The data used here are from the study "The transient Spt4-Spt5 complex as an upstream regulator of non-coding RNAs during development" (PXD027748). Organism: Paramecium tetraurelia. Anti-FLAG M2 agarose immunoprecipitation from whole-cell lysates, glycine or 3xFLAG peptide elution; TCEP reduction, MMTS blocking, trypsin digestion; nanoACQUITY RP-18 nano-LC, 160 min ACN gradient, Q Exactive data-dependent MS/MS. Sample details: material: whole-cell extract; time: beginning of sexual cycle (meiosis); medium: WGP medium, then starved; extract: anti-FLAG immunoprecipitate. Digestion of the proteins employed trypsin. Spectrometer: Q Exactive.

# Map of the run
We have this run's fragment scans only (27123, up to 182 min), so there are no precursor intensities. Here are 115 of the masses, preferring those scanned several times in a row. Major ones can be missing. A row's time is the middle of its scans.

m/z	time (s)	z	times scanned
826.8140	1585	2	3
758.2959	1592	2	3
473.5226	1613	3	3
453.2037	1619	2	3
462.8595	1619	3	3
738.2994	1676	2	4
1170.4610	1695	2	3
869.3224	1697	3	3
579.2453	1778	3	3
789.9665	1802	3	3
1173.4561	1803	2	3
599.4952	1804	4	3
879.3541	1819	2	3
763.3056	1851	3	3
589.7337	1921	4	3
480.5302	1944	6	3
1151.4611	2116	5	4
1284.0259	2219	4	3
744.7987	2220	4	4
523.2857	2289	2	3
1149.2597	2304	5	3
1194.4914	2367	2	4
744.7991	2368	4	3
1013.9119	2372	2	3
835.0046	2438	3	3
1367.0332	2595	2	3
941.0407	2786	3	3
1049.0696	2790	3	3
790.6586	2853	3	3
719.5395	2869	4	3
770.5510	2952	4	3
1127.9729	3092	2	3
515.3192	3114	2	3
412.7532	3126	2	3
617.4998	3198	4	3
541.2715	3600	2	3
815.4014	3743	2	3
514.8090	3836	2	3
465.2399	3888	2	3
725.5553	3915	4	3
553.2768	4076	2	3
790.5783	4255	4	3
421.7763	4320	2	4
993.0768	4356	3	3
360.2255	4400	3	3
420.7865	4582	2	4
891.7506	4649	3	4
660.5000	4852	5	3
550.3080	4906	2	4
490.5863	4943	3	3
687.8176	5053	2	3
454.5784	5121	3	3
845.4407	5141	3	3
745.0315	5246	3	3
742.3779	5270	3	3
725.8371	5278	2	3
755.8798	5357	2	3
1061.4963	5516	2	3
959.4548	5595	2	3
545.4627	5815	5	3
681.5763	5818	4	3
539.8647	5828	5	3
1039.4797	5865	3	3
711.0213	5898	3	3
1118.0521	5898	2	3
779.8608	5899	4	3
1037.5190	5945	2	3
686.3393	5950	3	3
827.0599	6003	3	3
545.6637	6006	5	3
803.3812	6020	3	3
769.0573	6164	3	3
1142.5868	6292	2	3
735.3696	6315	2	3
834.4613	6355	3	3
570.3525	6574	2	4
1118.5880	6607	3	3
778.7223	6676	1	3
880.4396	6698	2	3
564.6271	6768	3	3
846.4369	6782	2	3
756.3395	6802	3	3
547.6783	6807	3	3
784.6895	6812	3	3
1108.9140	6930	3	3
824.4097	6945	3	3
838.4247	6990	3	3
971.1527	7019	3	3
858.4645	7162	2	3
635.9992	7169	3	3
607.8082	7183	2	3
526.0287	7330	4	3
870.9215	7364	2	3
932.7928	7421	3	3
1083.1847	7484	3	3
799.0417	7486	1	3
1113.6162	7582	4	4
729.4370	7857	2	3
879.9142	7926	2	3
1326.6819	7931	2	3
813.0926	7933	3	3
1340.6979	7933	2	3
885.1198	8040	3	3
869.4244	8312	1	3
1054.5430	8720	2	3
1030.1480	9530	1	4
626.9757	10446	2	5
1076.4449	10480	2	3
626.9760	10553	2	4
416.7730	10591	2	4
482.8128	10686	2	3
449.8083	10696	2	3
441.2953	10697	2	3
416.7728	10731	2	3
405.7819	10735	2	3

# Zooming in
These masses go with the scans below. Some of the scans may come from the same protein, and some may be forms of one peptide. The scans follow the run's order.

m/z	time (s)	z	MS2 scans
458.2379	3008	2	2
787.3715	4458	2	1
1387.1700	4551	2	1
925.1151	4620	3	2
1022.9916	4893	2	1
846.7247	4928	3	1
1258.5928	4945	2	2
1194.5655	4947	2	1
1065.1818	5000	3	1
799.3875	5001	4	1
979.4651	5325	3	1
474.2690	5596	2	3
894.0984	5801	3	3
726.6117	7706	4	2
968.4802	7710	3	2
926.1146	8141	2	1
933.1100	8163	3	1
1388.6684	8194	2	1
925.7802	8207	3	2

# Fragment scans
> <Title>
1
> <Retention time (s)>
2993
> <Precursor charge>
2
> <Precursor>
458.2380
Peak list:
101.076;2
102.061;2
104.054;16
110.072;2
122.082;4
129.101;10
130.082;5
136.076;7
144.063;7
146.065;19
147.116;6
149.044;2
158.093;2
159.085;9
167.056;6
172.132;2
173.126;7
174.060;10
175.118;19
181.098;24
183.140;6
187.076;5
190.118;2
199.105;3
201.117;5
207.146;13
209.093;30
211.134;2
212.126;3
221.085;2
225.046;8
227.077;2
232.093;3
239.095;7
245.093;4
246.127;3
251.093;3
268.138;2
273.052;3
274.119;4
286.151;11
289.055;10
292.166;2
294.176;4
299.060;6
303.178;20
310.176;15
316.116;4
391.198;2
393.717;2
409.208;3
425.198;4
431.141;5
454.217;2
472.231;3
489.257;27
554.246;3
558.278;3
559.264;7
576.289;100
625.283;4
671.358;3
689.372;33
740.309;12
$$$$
Fragment annotation: y1 175.118; y2 303.178; y3 489.257; y4 576.289; y5 689.372; y6^2 393.717; y1-17 158.093; y2-17 286.151; y3-17 472.231; y4-18 558.278; y4-17 559.264; y5-18 671.358; b2-18 209.093; b4-18 409.208; a2 199.105; internal SW 274.119
Candidates, best first:
1. EPISWQR (very high)
Protein: KOW domain-containing protein (GSPATT00023145001, A0E3V5)

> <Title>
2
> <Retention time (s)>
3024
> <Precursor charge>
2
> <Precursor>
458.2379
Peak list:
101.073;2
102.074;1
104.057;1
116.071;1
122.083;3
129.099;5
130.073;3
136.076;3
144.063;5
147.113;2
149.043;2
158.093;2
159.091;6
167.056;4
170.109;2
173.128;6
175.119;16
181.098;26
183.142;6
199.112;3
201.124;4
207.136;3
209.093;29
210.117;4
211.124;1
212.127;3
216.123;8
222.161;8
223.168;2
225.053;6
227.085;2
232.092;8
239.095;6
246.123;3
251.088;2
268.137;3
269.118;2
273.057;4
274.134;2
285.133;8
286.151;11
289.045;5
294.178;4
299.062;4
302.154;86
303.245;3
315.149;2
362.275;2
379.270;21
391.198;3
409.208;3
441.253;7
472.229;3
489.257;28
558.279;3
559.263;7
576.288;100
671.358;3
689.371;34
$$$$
Same precursor as scan 1. Recurring here: scan 1's y1, y3, y4 and y5.
Fragment annotation: y1 175.119; y3 489.257; y4 576.288; y5 689.371; y1-17 158.093; y2-17 286.151; y3-17 472.229; y4-18 558.279; y4-17 559.263; y5-18 671.358; b2-18 209.093; b4-18 409.208; internal IS-28 173.128; internal IS 201.124; imm. W 159.091
Candidates, best first:
1. EPISWQR (high)
Protein: KOW domain-containing protein (GSPATT00023145001, A0E3V5)

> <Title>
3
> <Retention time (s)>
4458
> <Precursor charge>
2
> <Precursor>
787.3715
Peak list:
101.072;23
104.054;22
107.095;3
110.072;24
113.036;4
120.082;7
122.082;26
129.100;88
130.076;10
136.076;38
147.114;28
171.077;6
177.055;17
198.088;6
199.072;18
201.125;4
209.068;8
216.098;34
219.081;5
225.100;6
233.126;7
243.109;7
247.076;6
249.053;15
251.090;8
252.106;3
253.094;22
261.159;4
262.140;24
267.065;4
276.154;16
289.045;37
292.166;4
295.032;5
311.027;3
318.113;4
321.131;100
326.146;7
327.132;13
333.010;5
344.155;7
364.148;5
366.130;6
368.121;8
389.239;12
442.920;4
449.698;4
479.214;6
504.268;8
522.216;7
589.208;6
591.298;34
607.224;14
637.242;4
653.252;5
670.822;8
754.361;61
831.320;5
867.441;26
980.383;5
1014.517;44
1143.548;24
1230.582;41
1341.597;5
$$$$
Fragment annotation: y1 147.114; y2 276.154; y3 389.239; y4 504.268; y5 591.298; y6 754.361; y7 867.441; y8 1014.517; y9 1143.548; y10 1230.582; b2 216.098; b3 344.155; y11-17 1341.597; y11-18^2 670.822; b2-18 198.088; b2-17 199.072; b3-18 326.146; b3-17 327.132; internal NQ 243.109; internal FI 261.159; internal SEF 364.148; internal YSD 366.130; internal IYSD 479.214; imm. Q 101.072; imm. F 120.082; imm. Y 136.076
Candidates, best first:
1. TNQSEFIYSDIEK (very high)
Protein: KOW domain-containing protein (GSPATT00023145001, A0E3V5)

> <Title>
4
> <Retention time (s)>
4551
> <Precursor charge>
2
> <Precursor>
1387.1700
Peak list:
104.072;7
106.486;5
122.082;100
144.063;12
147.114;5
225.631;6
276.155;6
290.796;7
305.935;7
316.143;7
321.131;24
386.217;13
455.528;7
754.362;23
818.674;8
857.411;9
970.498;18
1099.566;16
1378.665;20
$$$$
Compared with scan 3, the neutral mass is about 1199.60 Da heavier. Shared peaks include that scan's y1, y2 and y6.
Fragment annotation: y1 147.114; y2 276.155; y6 754.362; b3 386.217; b7 857.411; b8 970.498; b9 1099.566; parent-17^2 1378.665
Candidates, best first:
1. TRQQTNQIETTNQSEFIYSDIEK (high)
Protein: KOW domain-containing protein (GSPATT00023145001, A0E3V5)

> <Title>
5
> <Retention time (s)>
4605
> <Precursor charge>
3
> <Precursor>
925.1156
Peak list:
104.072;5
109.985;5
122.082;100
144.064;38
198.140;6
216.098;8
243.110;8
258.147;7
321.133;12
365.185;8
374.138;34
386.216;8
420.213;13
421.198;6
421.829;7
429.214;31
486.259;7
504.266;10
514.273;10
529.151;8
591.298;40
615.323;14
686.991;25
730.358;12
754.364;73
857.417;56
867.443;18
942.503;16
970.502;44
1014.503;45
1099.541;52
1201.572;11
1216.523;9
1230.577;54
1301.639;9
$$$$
Same neutral mass as scan 4, at another charge. Recurring here: scan 4's b3, b7, b8, b9 and y6.
Fragment annotation: y4 504.266; y5 591.298; y6 754.364; y7 867.443; y8 1014.503; y10 1230.577; b3 386.216; b4 514.273; b5 615.323; b6^2 365.185; b7 857.417; b7^2 429.214; b8 970.502; b9 1099.541; b11 1301.639; y2-18 258.147; y4-18 486.259; b7-18^2 420.213; a8 942.503; internal TN 216.098; internal NQ 243.110
Candidates, best first:
1. TRQQTNQIETTNQSEFIYSDIEK (very high)
Protein: KOW domain-containing protein (GSPATT00023145001, A0E3V5)

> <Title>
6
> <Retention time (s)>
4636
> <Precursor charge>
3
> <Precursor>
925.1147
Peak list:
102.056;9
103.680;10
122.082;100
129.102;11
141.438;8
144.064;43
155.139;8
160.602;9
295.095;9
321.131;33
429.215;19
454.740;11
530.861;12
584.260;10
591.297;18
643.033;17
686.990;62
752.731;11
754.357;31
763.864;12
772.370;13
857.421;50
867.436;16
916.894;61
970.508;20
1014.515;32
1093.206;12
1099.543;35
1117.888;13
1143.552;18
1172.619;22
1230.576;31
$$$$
Same precursor as scan 5. The peaks in common include that scan's b7^2, b8, b9, y5, y6, y7, y8 and y10.
Fragment annotation: y5 591.297; y6 754.357; y7 867.436; y8 1014.515; y9 1143.552; y10 1230.576; b7 857.421; b7^2 429.215; b8 970.508; b9 1099.543; b13^2 772.370; y1-18 129.102; b13-17^2 763.864
Candidates, best first:
1. TRQQTNQIETTNQSEFIYSDIEK (high)
Protein: KOW domain-containing protein (GSPATT00023145001, A0E3V5)

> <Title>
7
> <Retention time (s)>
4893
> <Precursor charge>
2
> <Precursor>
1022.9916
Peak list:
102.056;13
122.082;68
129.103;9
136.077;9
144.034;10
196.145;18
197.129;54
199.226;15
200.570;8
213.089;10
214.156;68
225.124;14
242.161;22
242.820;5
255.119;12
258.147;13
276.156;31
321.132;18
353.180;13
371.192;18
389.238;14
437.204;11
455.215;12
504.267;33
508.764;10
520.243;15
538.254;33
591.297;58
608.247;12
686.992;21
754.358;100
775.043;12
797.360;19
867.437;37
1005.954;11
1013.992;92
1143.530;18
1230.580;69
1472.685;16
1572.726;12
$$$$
Relative to scan 3, the neutral mass is about 471.24 Da heavier. Shared peaks include scan 3's y2, y3, y4, y5, y6, y7 and y10.
Fragment annotation: y2 276.156; y3 389.238; y4 504.267; y5 591.297; y6 754.358; y7 867.437; y10 1230.580; y12 1472.685; b3 371.192; y1-18 129.103; y2-18 258.147; b2-17 225.124; b3-18 353.180; b4-17 455.215; a2 214.156; parent-18^2 1013.992; imm. E 102.056; imm. Y 136.077
Candidates, best first:
1. QIETTNQSEFIYSDIEK (very high)
Protein: KOW domain-containing protein (GSPATT00023145001, A0E3V5)

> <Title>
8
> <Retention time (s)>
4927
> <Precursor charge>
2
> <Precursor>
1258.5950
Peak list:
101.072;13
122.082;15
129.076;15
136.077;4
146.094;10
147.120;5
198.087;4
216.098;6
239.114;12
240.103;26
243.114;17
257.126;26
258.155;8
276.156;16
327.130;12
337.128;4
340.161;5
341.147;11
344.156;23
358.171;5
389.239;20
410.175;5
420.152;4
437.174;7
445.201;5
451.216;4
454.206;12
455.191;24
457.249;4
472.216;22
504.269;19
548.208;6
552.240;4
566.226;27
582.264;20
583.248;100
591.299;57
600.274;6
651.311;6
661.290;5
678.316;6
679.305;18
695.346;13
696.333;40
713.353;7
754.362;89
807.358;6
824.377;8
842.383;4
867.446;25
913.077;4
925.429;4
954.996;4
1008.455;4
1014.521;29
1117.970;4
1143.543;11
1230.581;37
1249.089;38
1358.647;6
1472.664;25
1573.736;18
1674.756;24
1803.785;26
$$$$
Against scan 6, the neutral mass is about 257.15 Da lighter. Recurring here: that scan's y5, y6, y7, y8, y9 and y10. Moved by the same mass: scan 6's b7 to 600.274 (b5 here), b8 to 713.353 (b6 here).
Fragment annotation: y2 276.156; y3 389.239; y4 504.269; y5 591.299; y6 754.362; y7 867.446; y8 1014.521; y9 1143.543; y10 1230.581; y11 1358.647; y13 1573.736; b2 257.126; b3 358.171; b4 472.216; b5 600.274; b6 713.353; b2-18 239.114; b2-17 240.103; b3-18 340.161; b3-17 341.147; b4-18 454.206; b4-17 455.191; b5-18 582.264; b5-17 583.248; b6-18 695.346; b6-17 696.333; b7-18 824.377; b8-18 925.429; a1 101.072; internal TN-18 198.087; internal TN 216.098; internal QTN 344.156; internal TTNQ 445.201; imm. Y 136.077
Candidates, best first:
1. QQTNQIETTNQSEFIYSDIEK (very high)
Protein: KOW domain-containing protein (GSPATT00023145001, A0E3V5)

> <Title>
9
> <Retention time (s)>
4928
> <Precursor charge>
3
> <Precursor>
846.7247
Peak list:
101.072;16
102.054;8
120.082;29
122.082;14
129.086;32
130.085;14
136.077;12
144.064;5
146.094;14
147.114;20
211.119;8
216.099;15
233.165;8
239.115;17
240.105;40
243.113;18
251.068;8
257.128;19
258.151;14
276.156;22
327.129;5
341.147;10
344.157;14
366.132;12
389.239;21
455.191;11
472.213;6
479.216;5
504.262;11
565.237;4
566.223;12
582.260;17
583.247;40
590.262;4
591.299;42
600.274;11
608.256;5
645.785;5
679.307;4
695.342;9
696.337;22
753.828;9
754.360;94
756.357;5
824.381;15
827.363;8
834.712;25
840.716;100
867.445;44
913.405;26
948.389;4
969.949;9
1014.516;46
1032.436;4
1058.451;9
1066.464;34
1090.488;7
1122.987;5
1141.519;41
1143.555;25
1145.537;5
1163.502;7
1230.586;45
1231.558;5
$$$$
Fragment annotation: none made
Candidates, best first: unassigned

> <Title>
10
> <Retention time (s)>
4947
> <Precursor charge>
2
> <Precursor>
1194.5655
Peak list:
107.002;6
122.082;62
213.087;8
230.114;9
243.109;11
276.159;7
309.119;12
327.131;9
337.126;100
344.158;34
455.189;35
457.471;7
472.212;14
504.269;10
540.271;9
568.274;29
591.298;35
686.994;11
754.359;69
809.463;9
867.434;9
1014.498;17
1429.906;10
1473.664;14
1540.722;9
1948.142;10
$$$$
Relative to scan 8, the neutral mass is about 128.06 Da lighter. The peaks in common include scan 8's y2, y4, y5, y6 and y7. Shifted by that mass: scan 8's b3 to 230.114 (b2 here), b4 to 344.158 (b3 here), b5 to 472.212 (b4 here).
Fragment annotation: y2 276.159; y4 504.269; y5 591.298; y6 754.359; y7 867.434; y8 1014.498; b2 230.114; b3 344.158; b4 472.212; b2-17 213.087; b3-17 327.131; b4-17 455.189; b5-17 568.274; internal NQ 243.109
Candidates, best first:
1. QTNQIETTNQSEFIYSDIEK (high)
Protein: KOW domain-containing protein (GSPATT00023145001, A0E3V5)

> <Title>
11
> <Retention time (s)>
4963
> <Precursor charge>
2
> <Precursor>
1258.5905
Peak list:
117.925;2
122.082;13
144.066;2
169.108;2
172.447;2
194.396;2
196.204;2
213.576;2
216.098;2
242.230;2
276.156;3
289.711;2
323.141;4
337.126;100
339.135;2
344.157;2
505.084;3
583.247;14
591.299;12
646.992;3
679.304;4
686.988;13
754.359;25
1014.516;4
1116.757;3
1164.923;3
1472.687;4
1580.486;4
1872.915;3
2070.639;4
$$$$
The same precursor as scan 8. Shared peaks include scan 8's y2, y5, y6 and y8.
Fragment annotation: y2 276.156; y5 591.299; y6 754.359; y8 1014.516; y12 1472.687; b5-17 583.247; internal QTN 344.157
Candidates, best first:
1. QQTNQIETTNQSEFIYSDIEK (high)
Protein: KOW domain-containing protein (GSPATT00023145001, A0E3V5)

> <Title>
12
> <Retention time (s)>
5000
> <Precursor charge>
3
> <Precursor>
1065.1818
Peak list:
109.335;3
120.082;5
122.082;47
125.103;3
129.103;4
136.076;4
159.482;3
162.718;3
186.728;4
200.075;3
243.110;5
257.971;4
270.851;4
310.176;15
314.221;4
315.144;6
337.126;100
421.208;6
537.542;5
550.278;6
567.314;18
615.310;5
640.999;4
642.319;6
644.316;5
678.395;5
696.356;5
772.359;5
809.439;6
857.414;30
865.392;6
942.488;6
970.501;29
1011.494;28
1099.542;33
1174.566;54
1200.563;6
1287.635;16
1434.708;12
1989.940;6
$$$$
Relative to scan 4, this peptide measures about 420.20 Da heavier. Recurring here: scan 4's b7, b8 and b9. Shifted by that mass: scan 4's y1 to 567.314 (y4 here), y2 to 696.356 (y5 here), y6 to 1174.566 (y9 here).
Fragment annotation: y2 310.176; y4 567.314; y5 696.356; y6 809.439; y8 1011.494; y9 1174.566; y10 1287.635; y10^2 644.316; y11 1434.708; b5 615.310; b7 857.414; b8 970.501; b9 1099.542; b9^2 550.278; b13^2 772.359; y1-18 129.103; y3-18 421.208; b11-18^2 642.319; internal NQ 243.110; imm. F 120.082; imm. Y 136.076
Candidates, best first:
1. TRQQTNQIETTNQSEFIYSDIEKEYK (high)
Protein: KOW domain-containing protein (GSPATT00023145001, A0E3V5)

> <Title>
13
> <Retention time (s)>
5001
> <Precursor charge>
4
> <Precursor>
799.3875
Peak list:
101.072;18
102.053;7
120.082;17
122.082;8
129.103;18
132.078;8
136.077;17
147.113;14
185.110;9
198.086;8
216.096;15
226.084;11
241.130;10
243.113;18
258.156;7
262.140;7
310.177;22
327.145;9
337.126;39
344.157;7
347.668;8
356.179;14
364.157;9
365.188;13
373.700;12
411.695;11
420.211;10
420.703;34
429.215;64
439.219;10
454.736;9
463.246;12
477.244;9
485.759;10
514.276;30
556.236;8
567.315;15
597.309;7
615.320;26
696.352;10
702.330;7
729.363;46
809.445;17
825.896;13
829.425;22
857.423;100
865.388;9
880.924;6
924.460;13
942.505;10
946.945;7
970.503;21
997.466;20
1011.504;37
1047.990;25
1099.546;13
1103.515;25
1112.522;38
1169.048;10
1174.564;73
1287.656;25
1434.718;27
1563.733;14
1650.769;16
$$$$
Fragment annotation: y1 147.113; y2 310.177; y3 439.219; y4 567.315; y5 696.352; y6 809.445; y7 924.460; y8 1011.504; y9 1174.564; y10 1287.656; y11 1434.718; y12 1563.733; y13 1650.769; y13^2 825.896; y15^2 946.945; y16^2 997.466; y17^2 1047.990; y18^2 1112.522; y19^2 1169.048; b2 258.156; b4 514.276; b5 615.320; b6 729.363; b6^2 365.188; b7 857.423; b7^2 429.215; b8 970.503; b8^2 485.759; b9 1099.546; y1-18 129.103; y14-18^2 880.924; y18-18^2 1103.515; b2-17 241.130; b5-18 597.309; b6-18^2 356.179; b7-18^2 420.211; b7-17^2 420.703; b8-17^2 477.244; a7 829.425; internal TN-18 198.086; internal TN 216.096; internal QTN 344.157; imm. Q 101.072; imm. F 120.082; imm. Y 136.077
Candidates, best first:
1. TRQQTNQIETTNQSEFIYSDIEKEYK selected as M+1 (very high)
Protein: KOW domain-containing protein (GSPATT00023145001, A0E3V5)

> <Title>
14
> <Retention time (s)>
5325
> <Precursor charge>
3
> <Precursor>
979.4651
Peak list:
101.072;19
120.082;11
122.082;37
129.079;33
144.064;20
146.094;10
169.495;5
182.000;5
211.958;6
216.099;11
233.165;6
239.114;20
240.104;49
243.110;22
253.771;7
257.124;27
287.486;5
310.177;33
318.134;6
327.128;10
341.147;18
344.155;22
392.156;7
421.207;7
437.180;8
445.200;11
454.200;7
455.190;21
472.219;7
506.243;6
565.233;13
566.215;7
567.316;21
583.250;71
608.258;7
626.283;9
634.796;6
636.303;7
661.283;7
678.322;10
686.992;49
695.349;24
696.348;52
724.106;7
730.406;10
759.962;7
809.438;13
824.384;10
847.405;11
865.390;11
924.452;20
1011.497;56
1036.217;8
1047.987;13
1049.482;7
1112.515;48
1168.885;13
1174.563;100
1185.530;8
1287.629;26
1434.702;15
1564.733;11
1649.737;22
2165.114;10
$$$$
Against scan 12, this peptide measures about 257.15 Da lighter. Recurring here: scan 12's y2, y4, y5, y6, y8, y9, y10 and y11.
Fragment annotation: y2 310.177; y4 567.316; y5 696.348; y6 809.438; y7 924.452; y8 1011.497; y9 1174.563; y10 1287.629; y11 1434.702; y17^2 1047.987; y18^2 1112.515; b2 257.124; b4 472.219; b14 1649.737; y3-18 421.207; b2-18 239.114; b3-17 341.147; b4-18 454.200; b4-17 455.190; b5-17 583.250; b6-18 695.349; b7-18 824.384; a1 101.072; internal TN 216.099; internal NQ 243.110; internal QTN 344.155; internal TTNQ 445.200; imm. F 120.082
Candidates, best first:
1. QQTNQIETTNQSEFIYSDIEKEYK (very high)
Protein: KOW domain-containing protein (GSPATT00023145001, A0E3V5)

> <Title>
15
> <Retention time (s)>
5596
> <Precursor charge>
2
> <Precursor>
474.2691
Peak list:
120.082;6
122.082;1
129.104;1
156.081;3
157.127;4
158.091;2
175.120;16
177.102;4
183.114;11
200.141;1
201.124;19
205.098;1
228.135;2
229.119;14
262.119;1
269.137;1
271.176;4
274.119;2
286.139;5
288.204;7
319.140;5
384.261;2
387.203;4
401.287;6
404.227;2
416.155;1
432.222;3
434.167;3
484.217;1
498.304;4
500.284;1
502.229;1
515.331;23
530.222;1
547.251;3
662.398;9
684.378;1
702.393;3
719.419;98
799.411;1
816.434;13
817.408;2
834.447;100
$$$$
Fragment annotation: y1 175.120; y2 288.204; y3 401.287; y4 515.331; y5 662.398; y6 719.419; y7 834.447; b2 229.119; b3 286.139; b5 547.251; y1-17 158.091; y2-17 271.176; y3-17 384.261; y4-17 498.304; y6-17 702.393; y7-18 816.434; b5-17 530.222; a2 201.124; internal GF-28 177.102; internal NL-28 200.141; internal GF 205.098; internal NL 228.135; internal FN 262.119; internal GFN 319.140; internal GFNL 432.222; internal DGFN 434.167; imm. F 120.082
Candidates, best first:
1. IDGFNLLR (very high)
Protein: KOW domain-containing protein (GSPATT00023145001, A0E3V5)

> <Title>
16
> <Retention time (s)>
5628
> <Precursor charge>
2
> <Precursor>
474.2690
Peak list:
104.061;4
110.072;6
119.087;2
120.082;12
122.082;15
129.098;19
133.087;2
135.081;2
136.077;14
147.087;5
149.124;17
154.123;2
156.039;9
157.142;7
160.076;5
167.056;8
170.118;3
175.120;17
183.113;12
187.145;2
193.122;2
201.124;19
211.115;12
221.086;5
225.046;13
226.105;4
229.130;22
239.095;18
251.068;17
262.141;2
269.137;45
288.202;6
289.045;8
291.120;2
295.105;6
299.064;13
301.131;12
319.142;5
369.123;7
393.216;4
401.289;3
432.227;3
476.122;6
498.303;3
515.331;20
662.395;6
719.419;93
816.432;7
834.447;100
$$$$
The same precursor as scan 15. Recurring here: that scan's y1, y2, y3, y4, y5, y6 and y7.
Fragment annotation: y1 175.120; y2 288.202; y3 401.289; y4 515.331; y5 662.395; y6 719.419; y7 834.447; y4-17 498.303; y7-18 816.432; a2 201.124; internal GFN 319.142; internal GFNL 432.227; imm. F 120.082
Candidates, best first:
1. IDGFNLLR (very high)
Protein: KOW domain-containing protein (GSPATT00023145001, A0E3V5)

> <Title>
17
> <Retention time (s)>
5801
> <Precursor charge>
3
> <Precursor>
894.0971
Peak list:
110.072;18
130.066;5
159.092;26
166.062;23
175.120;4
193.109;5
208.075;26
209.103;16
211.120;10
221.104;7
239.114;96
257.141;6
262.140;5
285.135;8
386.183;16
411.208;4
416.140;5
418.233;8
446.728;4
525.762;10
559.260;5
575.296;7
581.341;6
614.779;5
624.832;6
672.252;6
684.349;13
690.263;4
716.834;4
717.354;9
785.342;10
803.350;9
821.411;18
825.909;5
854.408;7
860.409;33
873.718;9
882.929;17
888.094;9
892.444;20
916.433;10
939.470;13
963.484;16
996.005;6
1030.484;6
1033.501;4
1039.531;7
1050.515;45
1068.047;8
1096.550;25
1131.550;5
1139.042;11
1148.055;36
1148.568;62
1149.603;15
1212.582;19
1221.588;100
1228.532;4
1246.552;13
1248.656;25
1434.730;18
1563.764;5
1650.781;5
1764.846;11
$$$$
Fragment annotation: none made
Candidates, best first: not identified

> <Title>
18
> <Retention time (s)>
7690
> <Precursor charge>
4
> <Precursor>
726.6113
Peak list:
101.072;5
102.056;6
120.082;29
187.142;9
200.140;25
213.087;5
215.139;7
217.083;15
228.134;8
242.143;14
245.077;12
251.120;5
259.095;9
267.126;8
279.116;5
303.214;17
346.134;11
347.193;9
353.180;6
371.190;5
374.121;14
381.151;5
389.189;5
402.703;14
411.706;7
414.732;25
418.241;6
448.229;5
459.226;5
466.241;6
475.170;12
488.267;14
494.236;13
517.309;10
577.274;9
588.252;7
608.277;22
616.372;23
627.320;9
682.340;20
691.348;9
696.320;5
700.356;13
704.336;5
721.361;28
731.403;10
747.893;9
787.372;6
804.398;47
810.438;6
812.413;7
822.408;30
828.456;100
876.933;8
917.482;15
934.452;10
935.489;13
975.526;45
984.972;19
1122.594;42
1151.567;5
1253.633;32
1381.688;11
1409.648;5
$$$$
Fragment annotation: y2 303.214; y3 418.241; y4 517.309; y5 616.372; y6 731.403; y7 828.456; y7^2 414.732; y8 975.526; y8^2 488.267; y9 1122.594; y10 1253.633; y10^2 627.320; y11 1381.688; y11^2 691.348; y12^2 747.893; y13^2 812.413; y14^2 876.933; y15^2 934.452; y16^2 984.972; b2 228.134; b4 494.236; b5 608.277; b6 721.361; b7 822.408; b7^2 411.706; b8 935.489; b10 1151.567; b12 1409.648; y7-18 810.438; y11-18^2 682.340; b6-17 704.336; b7-18 804.398; b7-18^2 402.703; b8-18 917.482; b12-18^2 696.320; a2 200.140; a4 466.241; internal IT-28 187.142; internal PD 213.087; internal IT 215.139; internal TD 217.083; internal DE 245.077; internal MF-28 251.120; internal MF 279.116; internal ELQ-18 353.180; internal ELQ 371.190; internal DEE 374.121; internal EHN 381.151; internal FPDV 459.226; internal TDEE 475.170; imm. Q 101.072; imm. E 102.056; imm. F 120.082
Candidates, best first:
1. NIEHNITITDEELQMFFPDVVDRK (very high)
Protein: KOW domain-containing protein (GSPATT00023145001, A0E3V5)

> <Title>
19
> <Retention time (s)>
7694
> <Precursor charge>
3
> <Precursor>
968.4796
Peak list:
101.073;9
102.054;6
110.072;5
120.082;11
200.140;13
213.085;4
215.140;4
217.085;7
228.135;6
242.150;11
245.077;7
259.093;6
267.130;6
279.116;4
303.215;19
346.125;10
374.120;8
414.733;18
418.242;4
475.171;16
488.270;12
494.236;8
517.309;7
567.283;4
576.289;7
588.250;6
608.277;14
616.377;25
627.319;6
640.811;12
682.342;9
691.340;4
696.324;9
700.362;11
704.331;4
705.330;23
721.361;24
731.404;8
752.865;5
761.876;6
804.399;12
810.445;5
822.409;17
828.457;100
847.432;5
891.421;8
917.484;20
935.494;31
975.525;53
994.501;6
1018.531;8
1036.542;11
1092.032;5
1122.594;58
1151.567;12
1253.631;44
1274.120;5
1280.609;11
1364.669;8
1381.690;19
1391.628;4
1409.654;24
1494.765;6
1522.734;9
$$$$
The same neutral mass as scan 18, at another charge and at about the same time. The peaks in common include that scan's y7, y7^2, y8, y8^2, y9, y10, y10^2 and y11.
Fragment annotation: y2 303.215; y3 418.242; y4 517.309; y5 616.377; y6 731.404; y7 828.457; y7^2 414.733; y8 975.525; y8^2 488.270; y9 1122.594; y10 1253.631; y10^2 627.319; y11 1381.690; y12 1494.765; y18^2 1092.032; y21^2 1274.120; b2 228.135; b4 494.236; b5 608.277; b6 721.361; b7 822.409; b8 935.494; b9 1036.542; b10 1151.567; b10^2 576.289; b11 1280.609; b11^2 640.811; b12 1409.654; b12^2 705.330; b13 1522.734; b13^2 761.876; b15^2 891.421; y7-18 810.445; y11-17 1364.669; y11-18^2 682.342; b6-17 704.331; b7-18 804.399; b8-18 917.484; b9-18 1018.531; b10-18^2 567.283; b12-18^2 696.324; b13-18^2 752.865; a2 200.140; internal PD 213.085; internal IT 215.140; internal LQ 242.150; internal DE 245.077; internal EE 259.093; internal MF 279.116; internal TDE 346.125; internal DEE 374.120; imm. E 102.054; imm. H 110.072; imm. F 120.082
Candidates, best first:
1. NIEHNITITDEELQMFFPDVVDRK (very high)
Protein: KOW domain-containing protein (GSPATT00023145001, A0E3V5)

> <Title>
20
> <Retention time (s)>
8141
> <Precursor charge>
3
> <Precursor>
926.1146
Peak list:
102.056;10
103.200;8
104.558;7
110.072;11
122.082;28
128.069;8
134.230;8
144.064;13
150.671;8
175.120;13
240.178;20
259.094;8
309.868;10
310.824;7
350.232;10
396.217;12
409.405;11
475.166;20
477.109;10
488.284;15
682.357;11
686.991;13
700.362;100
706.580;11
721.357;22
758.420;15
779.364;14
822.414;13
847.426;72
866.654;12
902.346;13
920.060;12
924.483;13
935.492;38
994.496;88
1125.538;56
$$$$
Fragment annotation: y1 175.120; y4 488.284; y6 700.362; y7 847.426; y8 994.496; y9 1125.538; b6 721.357; b7 822.414; b8 935.492; y6-18 682.357; internal EE 259.094; internal TDEE 475.166; imm. E 102.056; imm. H 110.072
Candidates, best first:
1. NIEHNITITDEELQMFFPDVVDR selected as M+1 (high)
Protein: KOW domain-containing protein (GSPATT00023145001, A0E3V5)

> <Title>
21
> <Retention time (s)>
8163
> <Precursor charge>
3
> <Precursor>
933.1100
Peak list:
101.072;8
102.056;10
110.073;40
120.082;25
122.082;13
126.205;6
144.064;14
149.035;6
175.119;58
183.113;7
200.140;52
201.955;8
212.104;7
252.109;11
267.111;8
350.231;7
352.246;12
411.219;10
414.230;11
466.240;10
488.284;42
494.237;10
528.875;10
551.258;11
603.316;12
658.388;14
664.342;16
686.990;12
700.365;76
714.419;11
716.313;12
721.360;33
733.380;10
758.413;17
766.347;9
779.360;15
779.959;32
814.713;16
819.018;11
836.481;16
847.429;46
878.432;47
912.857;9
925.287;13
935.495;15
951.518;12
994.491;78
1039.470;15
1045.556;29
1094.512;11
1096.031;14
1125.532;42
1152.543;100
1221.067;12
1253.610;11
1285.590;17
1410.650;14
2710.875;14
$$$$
Compared with scan 18, the neutral mass is about 106.11 Da lighter. Shared peaks include that scan's b4, b6 and b8.
Fragment annotation: y1 175.119; y4 488.284; y5 603.316; y6 700.365; y7 847.429; y8 994.491; y9 1125.532; y10 1253.610; y19^2 1152.543; y20^2 1221.067; y21^2 1285.590; b4 494.237; b6 721.360; b8 935.495; b12^2 716.313; a2 200.140; a4 466.240; internal HN 252.109; internal EH 267.111; imm. Q 101.072; imm. E 102.056; imm. H 110.073; imm. F 120.082
Candidates, best first:
1. NIEHNITITDEELQMFFPDVVDR, carrying a sodium ion in place of a proton (+21.982 Da) at an undetermined site (high)
Protein: KOW domain-containing protein (GSPATT00023145001, A0E3V5)

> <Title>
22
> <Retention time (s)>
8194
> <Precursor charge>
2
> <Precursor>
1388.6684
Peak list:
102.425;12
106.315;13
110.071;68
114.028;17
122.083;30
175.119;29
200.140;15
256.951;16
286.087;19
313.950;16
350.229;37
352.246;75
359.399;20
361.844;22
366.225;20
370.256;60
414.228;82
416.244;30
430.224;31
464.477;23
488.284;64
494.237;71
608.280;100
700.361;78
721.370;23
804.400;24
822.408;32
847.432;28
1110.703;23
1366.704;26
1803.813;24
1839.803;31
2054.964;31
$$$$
Fragment annotation: y1 175.119; y4 488.284; y6 700.361; y7 847.432; y11 1366.704; y17 2054.964; b4 494.237; b5 608.280; b6 721.370; b7 822.408; b7-18 804.400; a2 200.140; imm. H 110.071
Candidates, best first:
1. NIEHNITITDEELQMFFPDVVDR selected as M+1 (high)
Protein: KOW domain-containing protein (GSPATT00023145001, A0E3V5)

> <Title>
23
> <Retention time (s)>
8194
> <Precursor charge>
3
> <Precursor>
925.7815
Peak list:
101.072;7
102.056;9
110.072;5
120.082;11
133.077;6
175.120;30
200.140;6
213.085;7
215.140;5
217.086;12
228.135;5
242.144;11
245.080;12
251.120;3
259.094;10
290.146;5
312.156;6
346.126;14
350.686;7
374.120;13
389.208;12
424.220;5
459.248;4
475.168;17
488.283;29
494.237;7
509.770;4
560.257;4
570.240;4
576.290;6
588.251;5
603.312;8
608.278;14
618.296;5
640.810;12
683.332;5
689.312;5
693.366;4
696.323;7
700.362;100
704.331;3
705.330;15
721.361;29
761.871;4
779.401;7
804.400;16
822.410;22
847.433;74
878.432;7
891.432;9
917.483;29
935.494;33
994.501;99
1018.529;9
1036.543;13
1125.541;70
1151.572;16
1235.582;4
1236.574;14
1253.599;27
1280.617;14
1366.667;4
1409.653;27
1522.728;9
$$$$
Against scan 21, the neutral mass is about 21.99 Da lighter. Recurring here: scan 21's y1, y4, y5, y6, y7, y8, y9 and y10. Shifted by that mass, divided by the ion's charge: that scan's b12^2 to 705.330.
Fragment annotation: y1 175.120; y2 290.146; y4 488.283; y5 603.312; y6 700.362; y6^2 350.686; y7 847.433; y7^2 424.220; y8 994.501; y9 1125.541; y10 1253.599; b2 228.135; b4 494.237; b5 608.278; b6 721.361; b7 822.410; b8 935.494; b9 1036.543; b10 1151.572; b10^2 576.290; b11 1280.617; b11^2 640.810; b12 1409.653; b12^2 705.330; b13 1522.728; b13^2 761.871; b15^2 891.432; y6-17 683.332; y10-18 1235.582; y10-17 1236.574; y10-18^2 618.296; b6-17 704.331; b7-18 804.400; b8-18 917.483; b8-18^2 459.248; b9-18 1018.529; b9-18^2 509.770; b12-18^2 696.323; a2 200.140; a6 693.366; internal IT 215.140; internal EE 259.094; internal PDV 312.156; internal TDE 346.126; internal DEE 374.120; internal TDEE 475.168; imm. Q 101.072; imm. E 102.056; imm. H 110.072; imm. F 120.082
Candidates, best first:
1. NIEHNITITDEELQMFFPDVVDR (very high)
Protein: KOW domain-containing protein (GSPATT00023145001, A0E3V5)

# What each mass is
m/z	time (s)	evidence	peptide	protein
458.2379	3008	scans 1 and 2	EPISWQR	KOW domain-containing protein (A0E3V5)
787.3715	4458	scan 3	TNQSEFIYSDIEK	KOW domain-containing protein (A0E3V5)
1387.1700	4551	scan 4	TRQQTNQIETTNQSEFIYSDIEK	KOW domain-containing protein (A0E3V5)
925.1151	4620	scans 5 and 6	TRQQTNQIETTNQSEFIYSDIEK	KOW domain-containing protein (A0E3V5)
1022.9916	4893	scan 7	QIETTNQSEFIYSDIEK	KOW domain-containing protein (A0E3V5)
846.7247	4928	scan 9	not assigned	-
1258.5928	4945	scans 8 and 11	QQTNQIETTNQSEFIYSDIEK	KOW domain-containing protein (A0E3V5)
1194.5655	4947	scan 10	QTNQIETTNQSEFIYSDIEK	KOW domain-containing protein (A0E3V5)
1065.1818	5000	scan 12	TRQQTNQIETTNQSEFIYSDIEKEYK	KOW domain-containing protein (A0E3V5)
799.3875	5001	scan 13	TRQQTNQIETTNQSEFIYSDIEKEYK selected as M+1	KOW domain-containing protein (A0E3V5)
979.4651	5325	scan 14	QQTNQIETTNQSEFIYSDIEKEYK	KOW domain-containing protein (A0E3V5)
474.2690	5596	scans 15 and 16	IDGFNLLR	KOW domain-containing protein (A0E3V5)
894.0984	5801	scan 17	not assigned	-
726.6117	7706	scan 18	NIEHNITITDEELQMFFPDVVDRK	KOW domain-containing protein (A0E3V5)
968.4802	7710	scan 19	NIEHNITITDEELQMFFPDVVDRK	KOW domain-containing protein (A0E3V5)
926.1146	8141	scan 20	NIEHNITITDEELQMFFPDVVDR selected as M+1	KOW domain-containing protein (A0E3V5)
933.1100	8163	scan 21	NIEHNITITDEELQMFFPDVVDR + a sodium ion in place of a proton (+21.982 Da) (site open)	KOW domain-containing protein (A0E3V5)
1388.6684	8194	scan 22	NIEHNITITDEELQMFFPDVVDR selected as M+1	KOW domain-containing protein (A0E3V5)
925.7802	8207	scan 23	NIEHNITITDEELQMFFPDVVDR	KOW domain-containing protein (A0E3V5)

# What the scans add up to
- Scans 1, 2, 3, 4, 5, 6, 7, 8, 10, 11, 12, 13, 14, 15, 16, 18, 19, 20, 21, 22 and 23: 11 peptides of KOW domain-containing protein (GSPATT00023145001, A0E3V5). These scans cover residues 235-267, 271-278 and 283-306 of its 604 residues.